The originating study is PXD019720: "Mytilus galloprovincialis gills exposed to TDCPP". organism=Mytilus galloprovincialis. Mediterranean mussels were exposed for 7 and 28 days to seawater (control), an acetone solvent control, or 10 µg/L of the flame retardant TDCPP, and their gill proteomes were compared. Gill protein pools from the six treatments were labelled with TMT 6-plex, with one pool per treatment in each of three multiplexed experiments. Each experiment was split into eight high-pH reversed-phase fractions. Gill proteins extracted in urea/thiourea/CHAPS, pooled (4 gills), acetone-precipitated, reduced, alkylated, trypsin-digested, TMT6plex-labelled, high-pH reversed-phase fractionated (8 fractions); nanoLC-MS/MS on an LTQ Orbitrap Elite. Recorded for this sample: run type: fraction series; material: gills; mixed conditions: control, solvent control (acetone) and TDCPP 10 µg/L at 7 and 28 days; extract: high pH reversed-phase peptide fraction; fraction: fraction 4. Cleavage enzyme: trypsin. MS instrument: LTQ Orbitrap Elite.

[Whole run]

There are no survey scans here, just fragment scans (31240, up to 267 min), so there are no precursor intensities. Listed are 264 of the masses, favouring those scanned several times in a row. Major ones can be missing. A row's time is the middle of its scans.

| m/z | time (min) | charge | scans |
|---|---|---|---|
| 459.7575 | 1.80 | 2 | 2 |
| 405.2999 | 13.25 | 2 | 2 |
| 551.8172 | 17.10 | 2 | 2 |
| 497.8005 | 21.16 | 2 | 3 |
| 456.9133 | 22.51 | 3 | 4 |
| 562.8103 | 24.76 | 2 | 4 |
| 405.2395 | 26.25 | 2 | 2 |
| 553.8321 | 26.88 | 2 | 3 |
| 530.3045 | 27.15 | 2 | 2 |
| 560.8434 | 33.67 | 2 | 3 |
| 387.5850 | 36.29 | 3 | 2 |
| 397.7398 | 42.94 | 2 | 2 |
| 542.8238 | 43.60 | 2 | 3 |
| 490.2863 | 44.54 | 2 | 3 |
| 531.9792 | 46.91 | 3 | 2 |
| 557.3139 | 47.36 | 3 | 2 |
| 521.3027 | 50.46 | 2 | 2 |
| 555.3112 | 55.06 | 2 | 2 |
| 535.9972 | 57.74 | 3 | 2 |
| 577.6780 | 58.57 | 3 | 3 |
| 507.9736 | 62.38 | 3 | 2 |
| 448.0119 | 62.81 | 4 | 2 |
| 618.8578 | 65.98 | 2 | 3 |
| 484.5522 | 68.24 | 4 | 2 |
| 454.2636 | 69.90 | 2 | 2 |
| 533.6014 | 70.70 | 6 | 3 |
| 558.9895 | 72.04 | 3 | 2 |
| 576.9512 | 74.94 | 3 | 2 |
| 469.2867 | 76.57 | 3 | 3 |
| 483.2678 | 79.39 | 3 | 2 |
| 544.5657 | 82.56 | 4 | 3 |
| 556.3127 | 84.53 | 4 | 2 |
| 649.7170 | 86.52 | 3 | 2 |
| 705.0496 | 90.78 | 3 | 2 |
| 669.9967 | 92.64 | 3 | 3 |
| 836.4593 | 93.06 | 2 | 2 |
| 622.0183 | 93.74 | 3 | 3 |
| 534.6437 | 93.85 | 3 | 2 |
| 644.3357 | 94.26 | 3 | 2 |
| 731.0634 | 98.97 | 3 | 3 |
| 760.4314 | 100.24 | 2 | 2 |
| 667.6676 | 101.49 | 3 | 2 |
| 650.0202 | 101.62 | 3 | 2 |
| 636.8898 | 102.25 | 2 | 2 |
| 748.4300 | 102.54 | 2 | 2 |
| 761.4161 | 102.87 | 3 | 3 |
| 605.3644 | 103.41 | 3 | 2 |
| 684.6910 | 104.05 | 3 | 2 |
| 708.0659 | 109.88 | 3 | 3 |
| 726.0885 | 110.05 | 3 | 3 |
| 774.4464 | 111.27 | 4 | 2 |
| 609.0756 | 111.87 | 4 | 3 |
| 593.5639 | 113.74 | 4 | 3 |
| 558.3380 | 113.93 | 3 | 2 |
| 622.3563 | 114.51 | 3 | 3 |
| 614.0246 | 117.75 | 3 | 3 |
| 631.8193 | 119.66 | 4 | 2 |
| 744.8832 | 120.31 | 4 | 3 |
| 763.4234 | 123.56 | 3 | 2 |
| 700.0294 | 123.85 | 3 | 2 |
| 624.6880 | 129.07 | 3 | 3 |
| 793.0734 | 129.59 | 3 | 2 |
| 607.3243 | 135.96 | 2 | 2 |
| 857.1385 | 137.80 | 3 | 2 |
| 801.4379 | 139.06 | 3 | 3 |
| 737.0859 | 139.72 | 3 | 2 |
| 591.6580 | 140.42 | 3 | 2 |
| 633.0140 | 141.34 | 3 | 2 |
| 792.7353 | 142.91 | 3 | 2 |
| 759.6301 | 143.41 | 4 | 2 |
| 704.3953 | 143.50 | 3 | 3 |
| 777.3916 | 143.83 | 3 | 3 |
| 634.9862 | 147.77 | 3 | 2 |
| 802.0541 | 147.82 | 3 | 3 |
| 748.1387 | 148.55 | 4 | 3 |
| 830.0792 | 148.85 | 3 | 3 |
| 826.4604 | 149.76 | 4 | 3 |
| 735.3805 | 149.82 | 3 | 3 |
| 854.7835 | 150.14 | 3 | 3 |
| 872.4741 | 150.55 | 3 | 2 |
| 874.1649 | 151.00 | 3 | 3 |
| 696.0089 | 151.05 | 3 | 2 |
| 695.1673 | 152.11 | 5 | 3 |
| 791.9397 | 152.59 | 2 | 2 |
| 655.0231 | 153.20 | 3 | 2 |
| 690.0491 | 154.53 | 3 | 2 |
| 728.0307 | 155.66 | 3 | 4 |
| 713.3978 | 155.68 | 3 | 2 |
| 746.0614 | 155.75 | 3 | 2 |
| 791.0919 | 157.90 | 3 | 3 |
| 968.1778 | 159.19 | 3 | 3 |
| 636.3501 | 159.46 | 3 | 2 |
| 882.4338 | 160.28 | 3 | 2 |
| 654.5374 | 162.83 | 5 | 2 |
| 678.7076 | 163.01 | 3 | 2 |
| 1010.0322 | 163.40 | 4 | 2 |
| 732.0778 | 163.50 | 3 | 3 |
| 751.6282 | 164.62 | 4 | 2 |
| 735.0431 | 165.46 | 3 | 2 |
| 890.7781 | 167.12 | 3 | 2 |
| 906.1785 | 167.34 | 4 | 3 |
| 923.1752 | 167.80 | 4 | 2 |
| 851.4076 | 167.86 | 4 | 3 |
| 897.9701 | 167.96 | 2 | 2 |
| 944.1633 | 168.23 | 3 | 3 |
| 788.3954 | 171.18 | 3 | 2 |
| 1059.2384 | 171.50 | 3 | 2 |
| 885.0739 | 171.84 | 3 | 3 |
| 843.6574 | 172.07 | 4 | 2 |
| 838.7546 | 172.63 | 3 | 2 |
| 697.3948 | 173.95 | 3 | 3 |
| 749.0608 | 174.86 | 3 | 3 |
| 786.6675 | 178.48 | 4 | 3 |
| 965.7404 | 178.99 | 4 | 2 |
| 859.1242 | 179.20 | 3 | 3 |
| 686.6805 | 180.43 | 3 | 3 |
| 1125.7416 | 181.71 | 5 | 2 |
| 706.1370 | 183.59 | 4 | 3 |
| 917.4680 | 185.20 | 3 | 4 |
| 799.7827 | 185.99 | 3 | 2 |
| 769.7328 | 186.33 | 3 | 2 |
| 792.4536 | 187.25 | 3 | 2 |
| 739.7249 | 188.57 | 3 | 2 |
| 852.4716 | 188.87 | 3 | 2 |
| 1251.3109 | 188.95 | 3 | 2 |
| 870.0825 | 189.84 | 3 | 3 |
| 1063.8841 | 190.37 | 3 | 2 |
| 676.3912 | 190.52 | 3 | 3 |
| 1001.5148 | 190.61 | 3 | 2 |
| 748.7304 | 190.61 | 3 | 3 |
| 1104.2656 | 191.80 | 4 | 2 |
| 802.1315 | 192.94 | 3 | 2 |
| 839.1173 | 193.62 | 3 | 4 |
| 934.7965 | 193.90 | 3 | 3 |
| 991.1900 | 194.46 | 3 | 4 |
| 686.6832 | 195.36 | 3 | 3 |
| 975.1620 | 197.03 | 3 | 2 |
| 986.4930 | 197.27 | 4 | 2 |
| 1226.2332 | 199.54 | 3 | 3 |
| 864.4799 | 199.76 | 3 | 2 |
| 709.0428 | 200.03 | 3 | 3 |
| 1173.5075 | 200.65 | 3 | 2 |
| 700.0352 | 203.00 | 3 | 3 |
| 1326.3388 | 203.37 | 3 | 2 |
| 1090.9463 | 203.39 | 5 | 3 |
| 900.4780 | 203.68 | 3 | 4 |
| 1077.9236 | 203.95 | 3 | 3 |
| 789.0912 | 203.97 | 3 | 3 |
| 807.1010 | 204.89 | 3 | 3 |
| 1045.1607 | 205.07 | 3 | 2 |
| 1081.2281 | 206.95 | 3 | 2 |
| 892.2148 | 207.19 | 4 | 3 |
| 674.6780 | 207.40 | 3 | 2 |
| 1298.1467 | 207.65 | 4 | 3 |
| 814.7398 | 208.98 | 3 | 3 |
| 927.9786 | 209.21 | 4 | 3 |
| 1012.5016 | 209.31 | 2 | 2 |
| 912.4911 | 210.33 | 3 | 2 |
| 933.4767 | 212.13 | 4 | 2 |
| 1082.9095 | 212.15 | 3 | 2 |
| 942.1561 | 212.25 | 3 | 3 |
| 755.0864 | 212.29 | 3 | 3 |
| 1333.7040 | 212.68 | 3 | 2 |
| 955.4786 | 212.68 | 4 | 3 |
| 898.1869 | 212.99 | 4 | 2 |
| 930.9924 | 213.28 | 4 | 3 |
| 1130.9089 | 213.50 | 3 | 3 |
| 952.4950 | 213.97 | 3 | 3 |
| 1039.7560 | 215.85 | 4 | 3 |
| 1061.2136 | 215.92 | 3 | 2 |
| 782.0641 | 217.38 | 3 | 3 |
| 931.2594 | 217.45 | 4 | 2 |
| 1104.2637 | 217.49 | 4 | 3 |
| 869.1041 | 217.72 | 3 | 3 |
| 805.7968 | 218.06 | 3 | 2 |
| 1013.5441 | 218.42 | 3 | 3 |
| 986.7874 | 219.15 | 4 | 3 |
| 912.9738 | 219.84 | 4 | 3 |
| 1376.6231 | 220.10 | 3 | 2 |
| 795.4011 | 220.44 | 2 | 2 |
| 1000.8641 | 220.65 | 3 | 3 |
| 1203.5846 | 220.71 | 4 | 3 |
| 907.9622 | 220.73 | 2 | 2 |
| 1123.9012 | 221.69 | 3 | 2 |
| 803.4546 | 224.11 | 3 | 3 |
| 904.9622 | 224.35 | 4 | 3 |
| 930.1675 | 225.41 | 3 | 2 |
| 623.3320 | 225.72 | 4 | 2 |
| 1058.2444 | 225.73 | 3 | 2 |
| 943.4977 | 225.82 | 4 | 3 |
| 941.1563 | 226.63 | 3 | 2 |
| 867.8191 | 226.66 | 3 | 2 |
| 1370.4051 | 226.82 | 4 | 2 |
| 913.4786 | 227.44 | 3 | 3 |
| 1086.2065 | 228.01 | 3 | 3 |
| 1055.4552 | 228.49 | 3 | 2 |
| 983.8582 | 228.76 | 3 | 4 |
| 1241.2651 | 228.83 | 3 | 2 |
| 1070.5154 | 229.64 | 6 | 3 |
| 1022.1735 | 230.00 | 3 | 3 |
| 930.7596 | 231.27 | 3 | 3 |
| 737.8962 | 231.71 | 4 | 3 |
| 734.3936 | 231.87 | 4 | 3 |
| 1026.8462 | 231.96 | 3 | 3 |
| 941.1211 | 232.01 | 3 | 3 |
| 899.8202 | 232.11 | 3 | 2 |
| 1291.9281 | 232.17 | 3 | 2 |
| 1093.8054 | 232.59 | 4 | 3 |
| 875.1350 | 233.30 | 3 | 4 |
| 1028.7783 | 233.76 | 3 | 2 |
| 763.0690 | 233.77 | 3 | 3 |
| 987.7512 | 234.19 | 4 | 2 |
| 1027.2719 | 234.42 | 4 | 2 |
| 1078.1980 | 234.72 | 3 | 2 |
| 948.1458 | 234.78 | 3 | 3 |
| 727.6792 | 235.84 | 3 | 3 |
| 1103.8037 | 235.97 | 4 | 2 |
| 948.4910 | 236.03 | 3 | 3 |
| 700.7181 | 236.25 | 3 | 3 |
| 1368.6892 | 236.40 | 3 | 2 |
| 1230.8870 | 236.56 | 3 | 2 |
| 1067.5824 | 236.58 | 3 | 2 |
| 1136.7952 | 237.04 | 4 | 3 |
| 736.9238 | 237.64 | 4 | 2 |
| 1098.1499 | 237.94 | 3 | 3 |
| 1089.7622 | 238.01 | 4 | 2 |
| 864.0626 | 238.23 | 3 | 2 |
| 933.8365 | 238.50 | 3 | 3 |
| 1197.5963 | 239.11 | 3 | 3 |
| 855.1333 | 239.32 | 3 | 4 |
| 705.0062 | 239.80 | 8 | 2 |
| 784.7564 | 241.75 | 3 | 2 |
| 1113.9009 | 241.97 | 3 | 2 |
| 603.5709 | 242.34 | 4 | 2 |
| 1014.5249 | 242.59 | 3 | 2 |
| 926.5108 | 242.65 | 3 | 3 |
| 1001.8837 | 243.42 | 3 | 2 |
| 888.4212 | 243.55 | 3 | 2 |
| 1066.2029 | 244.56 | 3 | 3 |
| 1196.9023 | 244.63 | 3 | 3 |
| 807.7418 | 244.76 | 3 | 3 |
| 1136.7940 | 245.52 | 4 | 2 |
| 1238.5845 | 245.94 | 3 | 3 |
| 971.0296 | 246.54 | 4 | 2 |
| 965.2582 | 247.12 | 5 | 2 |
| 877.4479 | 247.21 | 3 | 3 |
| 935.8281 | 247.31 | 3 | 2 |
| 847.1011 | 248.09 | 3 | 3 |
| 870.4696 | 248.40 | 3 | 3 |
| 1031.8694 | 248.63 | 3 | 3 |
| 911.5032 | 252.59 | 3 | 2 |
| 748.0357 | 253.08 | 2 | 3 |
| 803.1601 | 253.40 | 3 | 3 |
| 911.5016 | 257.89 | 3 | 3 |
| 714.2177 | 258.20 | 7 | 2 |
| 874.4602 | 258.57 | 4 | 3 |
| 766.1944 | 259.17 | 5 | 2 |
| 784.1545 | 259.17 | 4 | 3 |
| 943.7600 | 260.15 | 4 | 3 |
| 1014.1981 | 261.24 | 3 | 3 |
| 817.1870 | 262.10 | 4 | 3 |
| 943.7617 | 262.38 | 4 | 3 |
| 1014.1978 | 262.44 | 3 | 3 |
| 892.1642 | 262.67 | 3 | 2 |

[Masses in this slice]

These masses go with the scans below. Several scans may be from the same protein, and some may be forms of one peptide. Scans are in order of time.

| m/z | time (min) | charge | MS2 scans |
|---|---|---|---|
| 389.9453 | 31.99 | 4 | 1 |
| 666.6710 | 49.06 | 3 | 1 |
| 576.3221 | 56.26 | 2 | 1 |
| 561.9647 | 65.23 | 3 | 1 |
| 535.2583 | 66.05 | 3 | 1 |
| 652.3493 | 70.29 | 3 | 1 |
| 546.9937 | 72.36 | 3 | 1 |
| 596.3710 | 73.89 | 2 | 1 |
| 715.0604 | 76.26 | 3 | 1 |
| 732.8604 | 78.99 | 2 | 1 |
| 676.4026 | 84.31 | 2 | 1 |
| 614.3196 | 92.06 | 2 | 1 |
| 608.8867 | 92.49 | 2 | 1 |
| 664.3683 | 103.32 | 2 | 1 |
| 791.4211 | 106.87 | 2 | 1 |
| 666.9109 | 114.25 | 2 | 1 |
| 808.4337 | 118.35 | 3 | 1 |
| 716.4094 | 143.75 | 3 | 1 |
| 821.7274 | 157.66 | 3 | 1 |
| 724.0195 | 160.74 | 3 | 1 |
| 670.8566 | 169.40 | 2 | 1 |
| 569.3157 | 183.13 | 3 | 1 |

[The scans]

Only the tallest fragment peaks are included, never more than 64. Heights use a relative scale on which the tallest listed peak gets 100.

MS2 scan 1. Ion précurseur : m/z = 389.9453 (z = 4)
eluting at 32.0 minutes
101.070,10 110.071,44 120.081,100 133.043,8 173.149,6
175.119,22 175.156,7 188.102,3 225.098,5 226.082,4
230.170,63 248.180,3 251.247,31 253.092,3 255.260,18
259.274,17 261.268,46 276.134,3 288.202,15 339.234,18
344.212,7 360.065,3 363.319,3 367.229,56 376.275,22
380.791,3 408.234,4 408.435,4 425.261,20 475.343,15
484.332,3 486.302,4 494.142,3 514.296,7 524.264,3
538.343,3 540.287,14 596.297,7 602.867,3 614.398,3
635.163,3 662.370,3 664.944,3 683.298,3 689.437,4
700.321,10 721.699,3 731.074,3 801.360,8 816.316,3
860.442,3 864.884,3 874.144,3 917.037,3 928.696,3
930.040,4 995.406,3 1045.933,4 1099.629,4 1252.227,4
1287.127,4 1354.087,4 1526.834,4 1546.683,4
Proposed sequence: [+229.1629]-HFQNTC[+57.0215]DHLR (confidence 99%)
Source protein: Vacuolar protein sorting-associated protein 35 (MGAL_10B000338, A0A8B6DMH6)
What each peak is:
| m/z | ion |
|---|---|
| 101.07 | imm(Q) |
| 110.07 | imm(H) |
| 120.08 | imm(F) |
| 133.04 | imm(C(cam)) |
| 175.12 | y1 |
| 225.10 | internal DH-CO |
| 230.17 | whole tag |
| 253.09 | internal DH |
| 276.13 | internal FQ |
| 288.20 | y2 |
| 339.23 | a1 |
| 367.23 | b1 |
| 408.23 | y3-NH3 |
| 425.26 | y3 |
| 486.30 | a2 |
| 514.30 | b2 |
| 540.29 | y4 |
| 683.30 | y5-NH3 |
| 700.32 | y5 |
| 801.36 | y6 |

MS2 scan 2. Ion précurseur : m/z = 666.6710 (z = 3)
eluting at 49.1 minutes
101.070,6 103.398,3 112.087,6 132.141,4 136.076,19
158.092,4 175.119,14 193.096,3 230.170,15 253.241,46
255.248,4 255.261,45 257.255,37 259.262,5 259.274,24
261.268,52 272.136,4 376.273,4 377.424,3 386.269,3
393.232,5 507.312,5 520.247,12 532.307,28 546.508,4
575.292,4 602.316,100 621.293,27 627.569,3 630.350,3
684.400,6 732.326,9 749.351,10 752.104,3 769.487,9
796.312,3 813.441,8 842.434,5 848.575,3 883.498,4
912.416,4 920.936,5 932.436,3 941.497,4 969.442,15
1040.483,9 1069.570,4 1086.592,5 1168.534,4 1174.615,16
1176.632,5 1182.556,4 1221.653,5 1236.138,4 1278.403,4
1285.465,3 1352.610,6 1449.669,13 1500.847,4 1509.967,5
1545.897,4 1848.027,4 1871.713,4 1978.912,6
Proposed sequence: [+229.1629]-YRPPSQAGYQTSGSNR (confidence 99%)
Source protein: Uncharacterized protein (MGAL_10B071617, A0A8B6BS24)
What each peak is:
| m/z | ion |
|---|---|
| 101.07 | imm(Q) |
| 112.09 | imm(R-NH3) |
| 136.08 | imm(Y) |
| 158.09 | y1-NH3 |
| 175.12 | y1 |
| 230.17 | whole tag |
| 272.14 | y2-NH3 |
| 393.23 | b1 |
| 520.25 | y5 |
| 532.31 | b2-NH3 |
| 621.29 | y6 |
| 732.33 | y7-NH3 |
| 749.35 | y7 |
| 813.44 | b5-NH3 |
| 912.42 | y8 |
| 941.50 | b6-NH3 |
| 969.44 | y9 |
| 1040.48 | y10 |
| 1069.57 | b8-NH3 |
| 1086.59 | b8 |
| 1168.53 | y11 |
| 1352.61 | y13 |
| 1449.67 | y14 |

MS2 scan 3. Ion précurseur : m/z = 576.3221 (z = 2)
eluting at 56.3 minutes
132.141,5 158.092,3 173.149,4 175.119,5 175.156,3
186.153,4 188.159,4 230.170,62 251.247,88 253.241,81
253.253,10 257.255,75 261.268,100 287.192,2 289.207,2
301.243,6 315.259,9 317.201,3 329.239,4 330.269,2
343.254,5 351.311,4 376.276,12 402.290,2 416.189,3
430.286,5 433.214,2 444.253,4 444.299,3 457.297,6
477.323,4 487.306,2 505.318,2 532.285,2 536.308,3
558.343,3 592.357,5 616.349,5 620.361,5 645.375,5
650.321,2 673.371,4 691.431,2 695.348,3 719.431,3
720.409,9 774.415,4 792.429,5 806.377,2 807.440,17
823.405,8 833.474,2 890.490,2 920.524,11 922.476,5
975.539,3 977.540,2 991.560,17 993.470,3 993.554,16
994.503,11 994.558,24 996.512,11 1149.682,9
Proposed sequence: [+229.1629]-VQYVGGGSR (confidence 90%)
Source protein: Uncharacterized protein (MGAL_10B071617, A0A8B6BS24)
What each peak is:
| m/z | ion |
|---|---|
| 158.09 | y1-NH3 |
| 175.12 | y1 |
| 230.17 | whole tag |
| 301.24 | a1 |
| 329.24 | b1 |
| 416.19 | y5-NH3 |
| 433.21 | y5 |
| 457.30 | b2 |
| 532.29 | y6 |
| 620.36 | b3 |
| 691.43 | a4 |
| 695.35 | y7 |
| 719.43 | b4 |
| 806.38 | y8-NH3 |
| 823.41 | y8 |
| 833.47 | b6 |
| 890.49 | b7 |

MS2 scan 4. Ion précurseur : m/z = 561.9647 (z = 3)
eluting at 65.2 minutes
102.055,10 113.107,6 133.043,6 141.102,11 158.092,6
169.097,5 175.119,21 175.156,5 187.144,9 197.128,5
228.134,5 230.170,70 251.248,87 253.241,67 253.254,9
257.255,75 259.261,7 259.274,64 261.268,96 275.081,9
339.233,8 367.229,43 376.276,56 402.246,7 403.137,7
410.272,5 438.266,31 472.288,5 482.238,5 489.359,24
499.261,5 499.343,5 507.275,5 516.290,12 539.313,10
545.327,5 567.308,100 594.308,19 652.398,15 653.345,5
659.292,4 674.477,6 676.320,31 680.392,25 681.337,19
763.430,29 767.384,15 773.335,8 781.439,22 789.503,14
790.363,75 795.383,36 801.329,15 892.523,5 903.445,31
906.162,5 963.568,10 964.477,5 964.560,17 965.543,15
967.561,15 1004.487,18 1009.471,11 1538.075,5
Proposed sequence: [+229.1629]-HAELTLNC[+57.0215]NQVR (confidence 99%)
Source protein: CCDC113/CCDC96 coiled-coil domain-containing protein (MGAL_10B014763, A0A8B6D3W8)
What each peak is:
| m/z | ion |
|---|---|
| 102.06 | imm(E) |
| 133.04 | imm(C(cam)) |
| 158.09 | y1-NH3 |
| 175.12 | y1 |
| 230.17 | whole tag |
| 339.23 | a1 |
| 367.23 | b1 |
| 402.25 | y3 |
| 403.14 | internal C[+57.0215]NQ |
| 410.27 | a2 |
| 438.27 | b2 |
| 499.26 | y4-NH3 |
| 516.29 | y4 |
| 539.31 | a3 |
| 567.31 | b3 |
| 652.40 | a4 |
| 659.29 | y5-NH3 |
| 676.32 | y5 |
| 680.39 | b4 |
| 763.43 | b5-H2O |
| 773.34 | y6-NH3 |
| 781.44 | b5 |
| 790.36 | y6 |
| 903.45 | y7 |
| 1004.49 | y8 |

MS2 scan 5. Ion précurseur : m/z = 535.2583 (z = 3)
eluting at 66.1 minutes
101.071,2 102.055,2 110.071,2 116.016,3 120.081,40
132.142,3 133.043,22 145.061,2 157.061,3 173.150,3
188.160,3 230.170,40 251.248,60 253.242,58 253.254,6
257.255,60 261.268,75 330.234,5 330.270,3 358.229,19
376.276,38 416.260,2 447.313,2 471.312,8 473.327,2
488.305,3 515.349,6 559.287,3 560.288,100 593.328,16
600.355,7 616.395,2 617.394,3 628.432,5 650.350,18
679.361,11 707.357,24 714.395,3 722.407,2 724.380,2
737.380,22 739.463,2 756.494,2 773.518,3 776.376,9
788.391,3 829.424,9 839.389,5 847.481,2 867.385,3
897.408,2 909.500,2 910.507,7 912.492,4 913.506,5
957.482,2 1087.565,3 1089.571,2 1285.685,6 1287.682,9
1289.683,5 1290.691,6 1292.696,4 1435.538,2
Proposed sequence: [+229.1629]-QSDFC[+57.0215]SGGC[+57.0215]K[+229.1629] (confidence 99%)
Source protein: Cathepsin D (MGAL_10B023626, A0A8B6D4C8)
What each peak is:
| m/z | ion |
|---|---|
| 101.07 | imm(Q) |
| 120.08 | imm(F) |
| 133.04 | imm(C(cam)) |
| 230.17 | whole tag |
| 330.23 | a1 |
| 358.23 | b1 |
| 376.28 | y1 |
| 560.29 | b3 |
| 593.33 | y3 |
| 650.35 | y4 |
| 679.36 | a4 |
| 707.36 | b4 |
| 737.38 | y5 |
| 839.39 | a5 |
| 867.39 | b5 |
| 897.41 | y6 |

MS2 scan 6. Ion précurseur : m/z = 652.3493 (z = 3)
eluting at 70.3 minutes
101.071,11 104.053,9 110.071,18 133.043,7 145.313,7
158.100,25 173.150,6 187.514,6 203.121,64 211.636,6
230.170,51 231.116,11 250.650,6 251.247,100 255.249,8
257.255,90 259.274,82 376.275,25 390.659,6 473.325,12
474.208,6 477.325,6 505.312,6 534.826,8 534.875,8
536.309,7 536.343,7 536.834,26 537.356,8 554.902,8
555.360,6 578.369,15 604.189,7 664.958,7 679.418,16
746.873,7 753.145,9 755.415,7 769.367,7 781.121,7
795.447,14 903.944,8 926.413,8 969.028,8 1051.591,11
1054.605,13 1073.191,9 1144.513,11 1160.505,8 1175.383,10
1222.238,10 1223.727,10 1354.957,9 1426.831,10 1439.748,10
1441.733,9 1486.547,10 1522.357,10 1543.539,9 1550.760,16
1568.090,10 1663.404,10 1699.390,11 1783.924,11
Proposed sequence: unidentified

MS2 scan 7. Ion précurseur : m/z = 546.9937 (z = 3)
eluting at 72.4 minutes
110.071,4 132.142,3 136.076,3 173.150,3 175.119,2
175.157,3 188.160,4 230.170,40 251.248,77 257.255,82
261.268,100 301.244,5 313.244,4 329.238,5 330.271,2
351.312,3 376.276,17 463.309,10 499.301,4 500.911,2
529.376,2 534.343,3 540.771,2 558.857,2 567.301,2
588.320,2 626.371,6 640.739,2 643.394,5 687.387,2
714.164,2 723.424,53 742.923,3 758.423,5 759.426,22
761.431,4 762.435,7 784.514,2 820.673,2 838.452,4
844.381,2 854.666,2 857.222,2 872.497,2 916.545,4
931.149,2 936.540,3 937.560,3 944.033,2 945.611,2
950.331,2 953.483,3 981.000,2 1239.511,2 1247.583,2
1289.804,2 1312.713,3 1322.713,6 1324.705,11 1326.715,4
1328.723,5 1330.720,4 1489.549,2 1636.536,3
Proposed sequence: [+229.1629]-VK[+229.1629]DDPYSK[+229.1629] (confidence 99%)
Source protein: Uncharacterized protein (MGAL_10B062647, A0A8B6H3C7)
What each peak is:
| m/z | ion |
|---|---|
| 136.08 | imm(Y) |
| 230.17 | whole tag |
| 301.24 | a1 |
| 329.24 | b1 |
| 376.28 | y1 |
| 463.31 | y2 |
| 626.37 | y3 |
| 723.42 | y4 |
| 838.45 | y5 |
| 916.55 | b4 |
| 953.48 | y6 |

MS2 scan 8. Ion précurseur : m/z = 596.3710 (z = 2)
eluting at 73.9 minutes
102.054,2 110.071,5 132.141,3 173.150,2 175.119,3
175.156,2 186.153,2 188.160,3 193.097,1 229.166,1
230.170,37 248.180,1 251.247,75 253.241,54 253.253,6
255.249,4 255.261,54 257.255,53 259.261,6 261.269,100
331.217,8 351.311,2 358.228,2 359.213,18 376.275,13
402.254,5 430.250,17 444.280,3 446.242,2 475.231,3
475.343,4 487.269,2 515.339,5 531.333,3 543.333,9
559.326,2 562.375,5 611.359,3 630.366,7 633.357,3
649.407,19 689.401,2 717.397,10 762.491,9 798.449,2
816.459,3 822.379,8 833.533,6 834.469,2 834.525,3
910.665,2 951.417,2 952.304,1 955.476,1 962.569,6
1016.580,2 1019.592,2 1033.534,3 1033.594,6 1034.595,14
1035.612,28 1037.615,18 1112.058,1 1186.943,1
Proposed sequence: [+229.1629]-EAISSVK[+229.1629] (confidence 90%)
Source protein: ADP-ribosylation factor-like protein 6 (MGAL_10B038969, A0A8B6FX86)
What each peak is:
| m/z | ion |
|---|---|
| 102.05 | imm(E) |
| 230.17 | whole tag |
| 331.22 | a1 |
| 359.21 | b1 |
| 376.28 | y1 |
| 402.25 | a2 |
| 430.25 | b2 |
| 475.34 | y2 |
| 515.34 | a3 |
| 543.33 | b3 |
| 562.38 | y3 |
| 630.37 | b4 |
| 649.41 | y4 |
| 689.40 | a5 |
| 717.40 | b5 |
| 762.49 | y5 |
| 798.45 | b6-H2O |
| 816.46 | b6 |
| 833.53 | y6 |

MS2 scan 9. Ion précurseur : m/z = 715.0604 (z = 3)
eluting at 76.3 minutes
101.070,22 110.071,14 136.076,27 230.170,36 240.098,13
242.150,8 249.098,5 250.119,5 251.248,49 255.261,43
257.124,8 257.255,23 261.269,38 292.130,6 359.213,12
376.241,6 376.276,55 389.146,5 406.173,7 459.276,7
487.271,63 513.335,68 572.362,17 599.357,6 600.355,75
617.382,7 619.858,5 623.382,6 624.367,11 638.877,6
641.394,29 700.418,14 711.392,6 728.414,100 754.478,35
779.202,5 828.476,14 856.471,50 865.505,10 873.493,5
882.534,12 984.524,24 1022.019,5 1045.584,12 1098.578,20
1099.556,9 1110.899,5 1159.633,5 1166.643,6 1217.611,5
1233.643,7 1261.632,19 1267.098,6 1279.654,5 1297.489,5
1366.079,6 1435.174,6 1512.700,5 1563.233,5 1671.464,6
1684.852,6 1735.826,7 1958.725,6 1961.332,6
Proposed sequence: [+229.1629]-EQLQQQNYQLQHK[+229.1629] (confidence 99%)
Source protein: CCDC113/CCDC96 coiled-coil domain-containing protein (MGAL_10B014763, A0A8B6D3W8)
What each peak is:
| m/z | ion |
|---|---|
| 101.07 | imm(Q) |
| 110.07 | imm(H) |
| 136.08 | imm(Y) |
| 230.17 | whole tag |
| 242.15 | internal QL |
| 257.12 | internal QQ |
| 292.13 | internal YQ |
| 359.21 | b1 |
| 376.28 | y1 |
| 406.17 | internal QNY |
| 459.28 | a2 |
| 487.27 | b2 |
| 513.34 | y2 |
| 572.36 | a3 |
| 600.36 | b3 |
| 623.38 | y3-H2O |
| 624.37 | y3-NH3 |
| 641.39 | y3 |
| 700.42 | a4 |
| 711.39 | b4-NH3 |
| 728.41 | b4 |
| 754.48 | y4 |
| 828.48 | a5 |
| 856.47 | b5 |
| 865.51 | y5-NH3 |
| 882.53 | y5 |
| 984.52 | b6 |
| 1098.58 | b7 |
| 1159.63 | y7 |
| 1233.64 | a8 |
| 1261.63 | b8 |

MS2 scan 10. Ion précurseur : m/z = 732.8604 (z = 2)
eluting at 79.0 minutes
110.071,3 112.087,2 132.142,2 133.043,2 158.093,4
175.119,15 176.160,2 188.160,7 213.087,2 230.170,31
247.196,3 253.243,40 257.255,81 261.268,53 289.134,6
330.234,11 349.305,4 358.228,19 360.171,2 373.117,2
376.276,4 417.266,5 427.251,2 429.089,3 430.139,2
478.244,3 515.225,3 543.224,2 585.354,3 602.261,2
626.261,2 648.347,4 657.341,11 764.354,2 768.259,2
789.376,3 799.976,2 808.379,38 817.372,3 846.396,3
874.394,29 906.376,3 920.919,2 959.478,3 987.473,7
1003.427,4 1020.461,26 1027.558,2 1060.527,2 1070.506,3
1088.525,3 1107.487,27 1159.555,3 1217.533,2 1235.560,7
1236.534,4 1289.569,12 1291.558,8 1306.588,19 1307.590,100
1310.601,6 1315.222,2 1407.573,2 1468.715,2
Proposed sequence: [+229.1629]-QSPDC[+57.0215]GLTAMR (confidence 99%)
Source protein: Uncharacterized protein (MGAL_10B059614, A0A8B6GGY4)
What each peak is:
| m/z | ion |
|---|---|
| 112.09 | imm(R-NH3) |
| 133.04 | imm(C(cam)) |
| 158.09 | y1-NH3 |
| 175.12 | y1 |
| 230.17 | whole tag |
| 289.13 | y2-NH3 |
| 330.23 | a1 |
| 358.23 | b1 |
| 360.17 | y3-NH3 |
| 373.12 | internal PDC[+57.0215] |
| 417.27 | a2 |
| 427.25 | b2-H2O |
| 430.14 | internal PDC[+57.0215]G |
| 478.24 | y4 |
| 543.22 | internal PDC[+57.0215]GL |
| 648.35 | y6 |
| 657.34 | b4 |
| 789.38 | a5 |
| 808.38 | y7 |
| 817.37 | b5 |
| 846.40 | a6 |
| 874.39 | b6 |
| 906.38 | y8-NH3 |
| 959.48 | a7 |
| 987.47 | b7 |
| 1003.43 | y9-NH3 |
| 1020.46 | y9 |
| 1060.53 | a8 |
| 1070.51 | b8-H2O |
| 1088.53 | b8 |
| 1107.49 | y10 |
| 1159.56 | b9 |

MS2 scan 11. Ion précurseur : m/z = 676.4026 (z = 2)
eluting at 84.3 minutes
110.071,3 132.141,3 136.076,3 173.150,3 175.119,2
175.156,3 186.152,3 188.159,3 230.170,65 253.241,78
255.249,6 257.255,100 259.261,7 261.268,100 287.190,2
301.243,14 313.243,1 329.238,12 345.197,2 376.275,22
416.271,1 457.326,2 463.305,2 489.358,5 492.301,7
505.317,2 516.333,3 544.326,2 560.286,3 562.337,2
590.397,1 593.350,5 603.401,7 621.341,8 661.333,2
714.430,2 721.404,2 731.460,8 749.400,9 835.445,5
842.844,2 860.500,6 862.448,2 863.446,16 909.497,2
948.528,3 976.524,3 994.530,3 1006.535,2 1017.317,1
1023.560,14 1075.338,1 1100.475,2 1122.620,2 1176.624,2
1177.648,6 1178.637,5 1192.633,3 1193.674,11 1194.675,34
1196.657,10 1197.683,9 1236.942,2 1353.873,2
Proposed sequence: [+229.1629]-VYEQNIK[+229.1629] (confidence 99%)
Source protein: Uncharacterized protein (MGAL_10B090613, A0A8B6CEQ5)
What each peak is:
| m/z | ion |
|---|---|
| 136.08 | imm(Y) |
| 230.17 | whole tag |
| 301.24 | a1 |
| 329.24 | b1 |
| 376.28 | y1 |
| 489.36 | y2 |
| 492.30 | b2 |
| 593.35 | a3 |
| 603.40 | y3 |
| 621.34 | b3 |
| 714.43 | y4-NH3 |
| 721.40 | a4 |
| 731.46 | y4 |
| 749.40 | b4 |
| 835.45 | a5 |
| 860.50 | y5 |
| 863.45 | b5 |
| 948.53 | a6 |
| 976.52 | b6 |
| 1006.54 | y6-NH3 |
| 1023.56 | y6 |

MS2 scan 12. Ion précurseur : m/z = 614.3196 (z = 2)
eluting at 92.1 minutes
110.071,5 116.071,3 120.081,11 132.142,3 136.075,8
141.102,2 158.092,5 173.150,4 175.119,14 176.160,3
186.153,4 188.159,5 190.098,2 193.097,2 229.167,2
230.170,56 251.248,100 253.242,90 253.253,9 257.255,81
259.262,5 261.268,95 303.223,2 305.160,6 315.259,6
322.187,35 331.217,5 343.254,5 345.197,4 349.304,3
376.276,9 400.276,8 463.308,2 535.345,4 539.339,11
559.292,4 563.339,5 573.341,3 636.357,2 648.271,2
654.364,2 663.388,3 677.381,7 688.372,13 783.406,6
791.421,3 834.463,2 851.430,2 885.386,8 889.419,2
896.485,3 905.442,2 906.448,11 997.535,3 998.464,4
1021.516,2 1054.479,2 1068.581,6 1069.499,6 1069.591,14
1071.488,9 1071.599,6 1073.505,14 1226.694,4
Proposed sequence: [+229.1629]-LGYNNDFR (confidence 99%)
Source protein: Uncharacterized protein (MGAL_10B047309, A0A8B6F7G1)
What each peak is:
| m/z | ion |
|---|---|
| 120.08 | imm(F) |
| 136.08 | imm(Y) |
| 158.09 | y1-NH3 |
| 175.12 | y1 |
| 230.17 | whole tag |
| 305.16 | y2-NH3 |
| 315.26 | a1 |
| 322.19 | y2 |
| 343.25 | b1 |
| 400.28 | b2 |
| 535.35 | a3 |
| 563.34 | b3 |
| 648.27 | y5-NH3 |
| 677.38 | b4 |
| 791.42 | b5 |
| 885.39 | y7 |
| 889.42 | b6-NH3 |
| 906.45 | b6 |

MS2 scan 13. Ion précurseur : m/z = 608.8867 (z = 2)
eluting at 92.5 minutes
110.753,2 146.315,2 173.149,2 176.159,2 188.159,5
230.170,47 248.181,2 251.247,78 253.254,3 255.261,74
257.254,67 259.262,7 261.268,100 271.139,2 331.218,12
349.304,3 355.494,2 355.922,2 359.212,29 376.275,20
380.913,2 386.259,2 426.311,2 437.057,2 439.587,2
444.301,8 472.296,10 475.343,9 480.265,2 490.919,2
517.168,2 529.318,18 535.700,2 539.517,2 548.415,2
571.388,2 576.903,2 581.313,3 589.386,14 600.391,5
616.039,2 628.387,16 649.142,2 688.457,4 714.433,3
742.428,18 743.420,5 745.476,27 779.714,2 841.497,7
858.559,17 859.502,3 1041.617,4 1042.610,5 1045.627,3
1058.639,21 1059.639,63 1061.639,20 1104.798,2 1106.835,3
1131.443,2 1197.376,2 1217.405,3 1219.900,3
Proposed sequence: [+229.1629]-EIGVNVK[+229.1629] (confidence 99%)
Source protein: Adenosine kinase (MGAL_10B025993, A0A8B6EPD4)
What each peak is:
| m/z | ion |
|---|---|
| 230.17 | whole tag |
| 271.14 | internal GVN |
| 331.22 | a1 |
| 359.21 | b1 |
| 376.28 | y1 |
| 444.30 | a2 |
| 472.30 | b2 |
| 475.34 | y2 |
| 529.32 | b3 |
| 589.39 | y3 |
| 600.39 | a4 |
| 628.39 | b4 |
| 688.46 | y4 |
| 714.43 | a5 |
| 742.43 | b5 |
| 745.48 | y5 |
| 841.50 | b6 |
| 858.56 | y6 |

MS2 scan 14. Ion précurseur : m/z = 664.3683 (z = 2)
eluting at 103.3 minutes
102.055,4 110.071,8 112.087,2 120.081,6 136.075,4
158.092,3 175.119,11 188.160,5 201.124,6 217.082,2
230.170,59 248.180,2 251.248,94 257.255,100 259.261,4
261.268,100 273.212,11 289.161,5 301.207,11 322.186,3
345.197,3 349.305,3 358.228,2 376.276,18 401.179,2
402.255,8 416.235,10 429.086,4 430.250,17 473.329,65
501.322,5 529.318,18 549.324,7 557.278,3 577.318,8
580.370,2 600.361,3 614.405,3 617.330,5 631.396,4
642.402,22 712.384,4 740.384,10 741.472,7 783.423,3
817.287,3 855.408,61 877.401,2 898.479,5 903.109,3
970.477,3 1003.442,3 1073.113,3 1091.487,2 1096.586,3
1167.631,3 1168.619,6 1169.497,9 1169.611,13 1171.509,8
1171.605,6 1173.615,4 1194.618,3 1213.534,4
Proposed sequence: [+229.1629]-AEFYDPK[+229.1629] (confidence 98%)
Source protein: alpha-L-fucosidase (MGAL_10B077546, A0A8B6C5K4)
What each peak is:
| m/z | ion |
|---|---|
| 102.06 | imm(E) |
| 120.08 | imm(F) |
| 136.08 | imm(Y) |
| 230.17 | whole tag |
| 273.21 | a1 |
| 301.21 | b1 |
| 376.28 | y1 |
| 402.26 | a2 |
| 430.25 | b2 |
| 473.33 | y2 |
| 549.32 | a3 |
| 577.32 | b3 |
| 712.38 | a4 |
| 740.38 | b4 |
| 855.41 | b5 |
| 898.48 | y5 |

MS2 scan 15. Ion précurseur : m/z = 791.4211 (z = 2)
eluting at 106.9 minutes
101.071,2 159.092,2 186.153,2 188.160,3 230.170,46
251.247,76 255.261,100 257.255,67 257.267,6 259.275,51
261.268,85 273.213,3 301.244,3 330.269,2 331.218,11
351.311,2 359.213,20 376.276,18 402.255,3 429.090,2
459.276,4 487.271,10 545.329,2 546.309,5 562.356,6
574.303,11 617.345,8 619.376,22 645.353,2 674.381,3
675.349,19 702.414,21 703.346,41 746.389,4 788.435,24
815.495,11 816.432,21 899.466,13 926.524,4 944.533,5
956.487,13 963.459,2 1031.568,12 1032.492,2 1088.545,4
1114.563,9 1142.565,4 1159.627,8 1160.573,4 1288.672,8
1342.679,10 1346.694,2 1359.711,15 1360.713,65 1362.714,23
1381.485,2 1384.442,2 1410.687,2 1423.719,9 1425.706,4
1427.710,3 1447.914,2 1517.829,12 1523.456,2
Proposed sequence: [+229.1629]-EQSELM[+15.9949]GWK[+229.1629] (confidence 99%)
Source protein: Uncharacterized protein (MGAL_10B012457, A0A8B6BGR1)
What each peak is:
| m/z | ion |
|---|---|
| 101.07 | imm(Q) |
| 159.09 | imm(W) |
| 230.17 | whole tag |
| 331.22 | a1 |
| 359.21 | b1 |
| 376.28 | y1 |
| 459.28 | a2 |
| 487.27 | b2 |
| 545.33 | y2-NH3 |
| 546.31 | a3 |
| 562.36 | y2 |
| 574.30 | b3 |
| 619.38 | y3 |
| 675.35 | a4 |
| 702.41 | y4-CH4SO |
| 703.35 | b4 |
| 788.44 | a5 |
| 815.50 | y5-CH4SO |
| 816.43 | b5 |
| 899.47 | b6-CH4SO |
| 956.49 | b7-CH4SO |
| 963.46 | b6 |
| 1031.57 | y7-CH4SO |
| 1142.57 | b8-CH4SO |
| 1159.63 | y8-CH4SO |

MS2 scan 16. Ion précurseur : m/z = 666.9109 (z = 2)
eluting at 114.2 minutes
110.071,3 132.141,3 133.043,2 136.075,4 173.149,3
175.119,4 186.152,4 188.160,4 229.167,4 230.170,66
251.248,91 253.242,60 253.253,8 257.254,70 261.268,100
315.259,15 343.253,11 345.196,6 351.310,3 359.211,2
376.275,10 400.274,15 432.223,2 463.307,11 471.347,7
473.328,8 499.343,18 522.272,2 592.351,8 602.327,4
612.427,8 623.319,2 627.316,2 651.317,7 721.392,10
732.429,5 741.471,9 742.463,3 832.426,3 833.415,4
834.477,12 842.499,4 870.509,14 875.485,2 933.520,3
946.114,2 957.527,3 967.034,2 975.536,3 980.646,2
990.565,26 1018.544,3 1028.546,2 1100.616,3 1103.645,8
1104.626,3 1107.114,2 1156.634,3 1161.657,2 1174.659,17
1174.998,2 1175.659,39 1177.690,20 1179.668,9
Proposed sequence: [+229.1629]-IGVLEESK[+229.1629] (confidence 99%)
Source protein: Small ribosomal subunit protein uS4 (MGAL_10B044863, A0A8B6H5I1)
What each peak is:
| m/z | ion |
|---|---|
| 230.17 | whole tag |
| 315.26 | a1 |
| 343.25 | b1 |
| 376.28 | y1 |
| 400.27 | b2 |
| 463.31 | y2 |
| 471.35 | a3 |
| 499.34 | b3 |
| 592.35 | y3 |
| 612.43 | b4 |
| 721.39 | y4 |
| 741.47 | b5 |
| 834.48 | y5 |
| 870.51 | b6 |
| 990.57 | y7 |

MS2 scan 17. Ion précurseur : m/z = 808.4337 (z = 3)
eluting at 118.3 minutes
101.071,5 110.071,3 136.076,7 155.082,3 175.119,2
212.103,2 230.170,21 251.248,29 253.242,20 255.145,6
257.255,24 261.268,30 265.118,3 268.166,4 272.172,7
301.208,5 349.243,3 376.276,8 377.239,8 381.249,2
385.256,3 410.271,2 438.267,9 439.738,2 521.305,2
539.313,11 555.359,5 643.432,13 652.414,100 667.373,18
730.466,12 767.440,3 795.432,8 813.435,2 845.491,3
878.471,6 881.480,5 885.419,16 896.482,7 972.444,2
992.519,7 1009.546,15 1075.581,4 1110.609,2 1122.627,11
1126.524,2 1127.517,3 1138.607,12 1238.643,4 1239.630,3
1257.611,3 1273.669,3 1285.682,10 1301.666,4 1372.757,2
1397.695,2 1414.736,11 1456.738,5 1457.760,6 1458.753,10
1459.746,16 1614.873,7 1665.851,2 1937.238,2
Proposed sequence: [+229.1629]-AHTQQTIEYIQNDPGILPR (confidence 99%)
Source protein: MICOS complex subunit (MGAL_10B004737, A0A8B6DVZ6)
What each peak is:
| m/z | ion |
|---|---|
| 101.07 | imm(Q) |
| 110.07 | imm(H) |
| 136.08 | imm(Y) |
| 155.08 | internal PG |
| 175.12 | y1 |
| 230.17 | whole tag |
| 255.15 | y2-NH3 |
| 268.17 | internal PGI |
| 272.17 | y2 |
| 301.21 | b1 |
| 381.25 | internal PGIL |
| 385.26 | y3 |
| 410.27 | a2 |
| 438.27 | b2 |
| 439.74 | b6-H2O 2+ |
| 521.31 | b3-H2O |
| 539.31 | b3 |
| 555.36 | y5 |
| 652.41 | y6 |
| 667.37 | b4 |
| 767.44 | y7 |
| 795.43 | b5 |
| 878.47 | b6-H2O |
| 881.48 | y8 |
| 896.48 | b6 |
| 1110.61 | a8 |
| 1122.63 | y10 |
| 1138.61 | b8 |
| 1273.67 | a9 |
| 1285.68 | y11 |
| 1301.67 | b9 |
| 1397.70 | y12-NH3 |

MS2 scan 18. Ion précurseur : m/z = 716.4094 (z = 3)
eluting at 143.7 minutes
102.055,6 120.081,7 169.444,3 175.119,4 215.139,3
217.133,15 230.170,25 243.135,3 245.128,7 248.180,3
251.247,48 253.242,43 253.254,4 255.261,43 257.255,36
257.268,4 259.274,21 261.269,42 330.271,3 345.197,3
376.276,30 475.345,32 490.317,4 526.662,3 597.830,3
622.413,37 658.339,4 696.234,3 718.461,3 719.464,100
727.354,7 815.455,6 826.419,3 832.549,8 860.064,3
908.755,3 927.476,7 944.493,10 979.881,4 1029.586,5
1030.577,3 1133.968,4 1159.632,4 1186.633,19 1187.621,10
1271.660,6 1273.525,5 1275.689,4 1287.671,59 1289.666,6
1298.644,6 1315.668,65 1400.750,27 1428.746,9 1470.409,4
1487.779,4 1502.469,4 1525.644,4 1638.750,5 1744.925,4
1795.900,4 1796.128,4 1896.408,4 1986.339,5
Proposed sequence: [+229.1629]-DRENVTLEEIPFVK[+229.1629] (confidence 99%)
Source protein: IQ domain-containing protein K (MGAL_10B021888, A0A8B6CCZ1)
What each peak is:
| m/z | ion |
|---|---|
| 102.06 | imm(E) |
| 120.08 | imm(F) |
| 215.14 | internal TL |
| 217.13 | internal PF-CO |
| 230.17 | whole tag |
| 243.14 | internal LE |
| 245.13 | internal PF |
| 345.20 | b1 |
| 376.28 | y1 |
| 475.35 | y2 |
| 622.41 | y3 |
| 658.34 | b9 2+ |
| 719.46 | y4 |
| 727.35 | b4-NH3 |
| 815.46 | y12-NH3 2+ |
| 826.42 | b5-NH3 |
| 832.55 | y5 |
| 927.48 | b6-NH3 |
| 944.49 | b6 |
| 1186.63 | b8 |
| 1287.67 | a9 |
| 1298.64 | b9-NH3 |
| 1315.67 | b9 |
| 1400.75 | a10 |
| 1428.75 | b10 |

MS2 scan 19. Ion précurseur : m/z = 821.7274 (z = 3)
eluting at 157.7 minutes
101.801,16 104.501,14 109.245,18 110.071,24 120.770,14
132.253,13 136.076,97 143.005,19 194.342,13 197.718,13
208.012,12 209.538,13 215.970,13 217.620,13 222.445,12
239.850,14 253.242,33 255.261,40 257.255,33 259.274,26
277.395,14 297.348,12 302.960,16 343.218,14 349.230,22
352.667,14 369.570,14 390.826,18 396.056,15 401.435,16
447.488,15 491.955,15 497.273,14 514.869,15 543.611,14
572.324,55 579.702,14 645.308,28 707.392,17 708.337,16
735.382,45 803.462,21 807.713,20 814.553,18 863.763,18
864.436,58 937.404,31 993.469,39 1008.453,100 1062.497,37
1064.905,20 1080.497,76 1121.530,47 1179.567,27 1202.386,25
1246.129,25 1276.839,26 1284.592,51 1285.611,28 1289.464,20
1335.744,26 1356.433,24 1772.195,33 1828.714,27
Proposed sequence: [+229.1629]-IDNYEESVYIAYEHEGFR (confidence 99%)
Source protein: Uncharacterized protein (MGAL_10B046583, A0A8B6GYZ5)
What each peak is:
| m/z | ion |
|---|---|
| 110.07 | imm(H) |
| 136.08 | imm(Y) |
| 572.32 | b3 |
| 645.31 | y5 |
| 707.39 | a4 |
| 735.38 | b4 |
| 864.44 | b5 |
| 937.40 | y7 |
| 993.47 | b6 |
| 1008.45 | y8 |
| 1062.50 | b7-H2O |
| 1080.50 | b7 |
| 1121.53 | y9 |
| 1179.57 | b8 |
| 1284.59 | y10 |

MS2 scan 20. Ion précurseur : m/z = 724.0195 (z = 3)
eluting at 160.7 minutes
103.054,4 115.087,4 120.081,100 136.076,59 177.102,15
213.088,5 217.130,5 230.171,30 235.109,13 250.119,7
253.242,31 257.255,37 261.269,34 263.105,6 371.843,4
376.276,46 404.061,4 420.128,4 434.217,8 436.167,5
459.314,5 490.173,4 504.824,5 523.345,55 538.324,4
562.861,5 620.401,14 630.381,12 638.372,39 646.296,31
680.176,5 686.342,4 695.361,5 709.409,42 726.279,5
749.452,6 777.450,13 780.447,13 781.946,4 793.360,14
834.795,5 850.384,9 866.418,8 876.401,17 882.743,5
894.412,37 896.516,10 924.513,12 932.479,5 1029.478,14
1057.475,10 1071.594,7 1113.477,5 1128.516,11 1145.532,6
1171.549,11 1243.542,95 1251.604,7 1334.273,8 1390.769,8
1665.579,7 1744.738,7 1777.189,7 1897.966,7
Proposed sequence: NYRPDFTYADFAADFK[+229.1629] (confidence 99%)
Source protein: alpha-L-fucosidase (MGAL_10B077546, A0A8B6C5K4)
What each peak is:
| m/z | ion |
|---|---|
| 120.08 | imm(F) |
| 136.08 | imm(Y) |
| 213.09 | internal PD |
| 230.17 | whole tag |
| 235.11 | internal YA |
| 250.12 | a2 |
| 263.11 | internal DF |
| 376.28 | y1 |
| 434.22 | b3 |
| 523.35 | y2 |
| 638.37 | y3 |
| 646.30 | b5 |
| 709.41 | y4 |
| 780.45 | y5 |
| 793.36 | b6 |
| 866.42 | a7 |
| 876.40 | b7-H2O |
| 894.41 | b7 |
| 1029.48 | a8 |
| 1057.48 | b8 |
| 1128.52 | b9 |
| 1243.54 | b10 |

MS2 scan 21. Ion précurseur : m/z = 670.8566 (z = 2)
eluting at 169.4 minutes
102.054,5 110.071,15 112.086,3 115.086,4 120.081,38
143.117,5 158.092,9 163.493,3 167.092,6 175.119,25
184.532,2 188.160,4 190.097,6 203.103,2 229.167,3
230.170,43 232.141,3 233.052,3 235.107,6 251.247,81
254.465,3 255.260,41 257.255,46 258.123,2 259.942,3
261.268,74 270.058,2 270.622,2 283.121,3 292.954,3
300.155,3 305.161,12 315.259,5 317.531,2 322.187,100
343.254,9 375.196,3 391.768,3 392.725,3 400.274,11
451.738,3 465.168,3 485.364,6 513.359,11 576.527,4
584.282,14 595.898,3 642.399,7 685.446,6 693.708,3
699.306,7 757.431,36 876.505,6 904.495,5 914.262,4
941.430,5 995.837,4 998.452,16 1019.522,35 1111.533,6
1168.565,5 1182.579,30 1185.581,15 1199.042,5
Proposed sequence: [+229.1629]-LGLEDFDFR (confidence 99%)
Source protein: PAN2 (A0A126Q9B5)
What each peak is:
| m/z | ion |
|---|---|
| 102.05 | imm(E) |
| 112.09 | imm(R-NH3) |
| 120.08 | imm(F) |
| 158.09 | y1-NH3 |
| 175.12 | y1 |
| 230.17 | whole tag |
| 300.16 | internal GLE |
| 305.16 | y2-NH3 |
| 315.26 | a1 |
| 322.19 | y2 |
| 343.25 | b1 |
| 400.27 | b2 |
| 485.36 | a3 |
| 513.36 | b3 |
| 584.28 | y4 |
| 642.40 | b4 |
| 699.31 | y5 |
| 757.43 | b5 |
| 876.51 | a6 |
| 904.50 | b6 |
| 941.43 | y7 |
| 998.45 | y8 |
| 1019.52 | b7 |

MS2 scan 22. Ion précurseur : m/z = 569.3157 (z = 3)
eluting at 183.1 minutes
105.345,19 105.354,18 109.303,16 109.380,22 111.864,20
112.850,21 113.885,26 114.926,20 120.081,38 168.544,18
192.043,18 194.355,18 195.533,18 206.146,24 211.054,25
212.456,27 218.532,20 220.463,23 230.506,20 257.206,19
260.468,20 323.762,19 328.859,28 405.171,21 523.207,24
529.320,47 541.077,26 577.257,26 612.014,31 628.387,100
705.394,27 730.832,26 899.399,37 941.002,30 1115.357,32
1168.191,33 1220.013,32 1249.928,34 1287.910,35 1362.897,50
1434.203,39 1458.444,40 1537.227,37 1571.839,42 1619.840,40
Proposed sequence: [+229.1629]-GIEVIQFIEEGSR (confidence 90%)
Source protein: Tyrosine-protein kinase (MGAL_10B023883, A0A8B6DJV8)
What each peak is:
| m/z | ion |
|---|---|
| 120.08 | imm(F) |
| 529.32 | b3 |
| 577.26 | y5 |
| 628.39 | b4 |

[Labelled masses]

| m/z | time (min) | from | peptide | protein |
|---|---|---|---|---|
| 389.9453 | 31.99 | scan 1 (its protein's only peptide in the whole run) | [+229.1629]-HFQNTC[+57.0215]DHLR | Vacuolar protein sorting-associated protein 35 (A0A8B6DMH6) (rests on one peptide) |
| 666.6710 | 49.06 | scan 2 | [+229.1629]-YRPPSQAGYQTSGSNR | Uncharacterized protein (A0A8B6BS24) |
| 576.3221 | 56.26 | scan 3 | [+229.1629]-VQYVGGGSR | Uncharacterized protein (A0A8B6BS24) |
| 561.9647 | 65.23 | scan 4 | [+229.1629]-HAELTLNC[+57.0215]NQVR | CCDC113/CCDC96 coiled-coil domain-containing protein (A0A8B6D3W8) |
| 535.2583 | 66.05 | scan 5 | [+229.1629]-QSDFC[+57.0215]SGGC[+57.0215]K[+229.1629] | Cathepsin D (A0A8B6D4C8) |
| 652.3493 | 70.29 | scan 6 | not assigned | - |
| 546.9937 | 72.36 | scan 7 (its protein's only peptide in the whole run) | [+229.1629]-VK[+229.1629]DDPYSK[+229.1629] | Uncharacterized protein (A0A8B6H3C7) (rests on one peptide) |
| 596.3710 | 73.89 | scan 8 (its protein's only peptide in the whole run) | [+229.1629]-EAISSVK[+229.1629] | ADP-ribosylation factor-like protein 6 (A0A8B6FX86) (rests on one peptide) |
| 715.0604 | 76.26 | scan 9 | [+229.1629]-EQLQQQNYQLQHK[+229.1629] | CCDC113/CCDC96 coiled-coil domain-containing protein (A0A8B6D3W8) |
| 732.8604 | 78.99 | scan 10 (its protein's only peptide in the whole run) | [+229.1629]-QSPDC[+57.0215]GLTAMR | Uncharacterized protein (A0A8B6GGY4) (rests on one peptide) |
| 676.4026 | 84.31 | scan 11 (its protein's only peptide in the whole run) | [+229.1629]-VYEQNIK[+229.1629] | Uncharacterized protein (A0A8B6CEQ5) (rests on one peptide) |
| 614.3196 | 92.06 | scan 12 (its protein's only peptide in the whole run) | [+229.1629]-LGYNNDFR | Uncharacterized protein (A0A8B6F7G1) (rests on one peptide) |
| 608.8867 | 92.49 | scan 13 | [+229.1629]-EIGVNVK[+229.1629] | Adenosine kinase (A0A8B6EPD4) |
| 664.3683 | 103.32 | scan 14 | [+229.1629]-AEFYDPK[+229.1629] | alpha-L-fucosidase (A0A8B6C5K4) |
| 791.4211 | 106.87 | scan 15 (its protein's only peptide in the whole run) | [+229.1629]-EQSELM[+15.9949]GWK[+229.1629] | Uncharacterized protein (A0A8B6BGR1) (rests on one peptide) |
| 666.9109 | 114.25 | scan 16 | [+229.1629]-IGVLEESK[+229.1629] | Small ribosomal subunit protein uS4 (A0A8B6H5I1) |
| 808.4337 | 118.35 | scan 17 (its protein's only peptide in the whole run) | [+229.1629]-AHTQQTIEYIQNDPGILPR | MICOS complex subunit (A0A8B6DVZ6) (rests on one peptide) |
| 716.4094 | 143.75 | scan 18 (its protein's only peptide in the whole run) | [+229.1629]-DRENVTLEEIPFVK[+229.1629] | IQ domain-containing protein K (A0A8B6CCZ1) (rests on one peptide) |
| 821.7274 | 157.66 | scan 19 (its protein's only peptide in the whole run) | [+229.1629]-IDNYEESVYIAYEHEGFR | Uncharacterized protein (A0A8B6GYZ5) (rests on one peptide) |
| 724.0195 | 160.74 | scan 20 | NYRPDFTYADFAADFK[+229.1629] | alpha-L-fucosidase (A0A8B6C5K4) |
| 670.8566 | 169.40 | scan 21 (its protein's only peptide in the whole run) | [+229.1629]-LGLEDFDFR | PAN2 (A0A126Q9B5) (rests on one peptide) |
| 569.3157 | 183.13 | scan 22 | [+229.1629]-GIEVIQFIEEGSR | Tyrosine-protein kinase (A0A8B6DJV8) |

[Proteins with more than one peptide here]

- Scans 2 and 3: 2 peptides of Uncharacterized protein (MGAL_10B071617, A0A8B6BS24). These scans cover residues 169-184 and 224-232 of its 503 residues.
- Scans 4 and 9: 2 peptides of CCDC113/CCDC96 coiled-coil domain-containing protein (MGAL_10B014763, A0A8B6D3W8). These scans cover residues 260-272 and 545-556 of its 567 residues.
- Scans 14 and 20: 2 peptides of alpha-L-fucosidase (MGAL_10B077546, A0A8B6C5K4). These scans cover residues 79-101 of its 456 residues.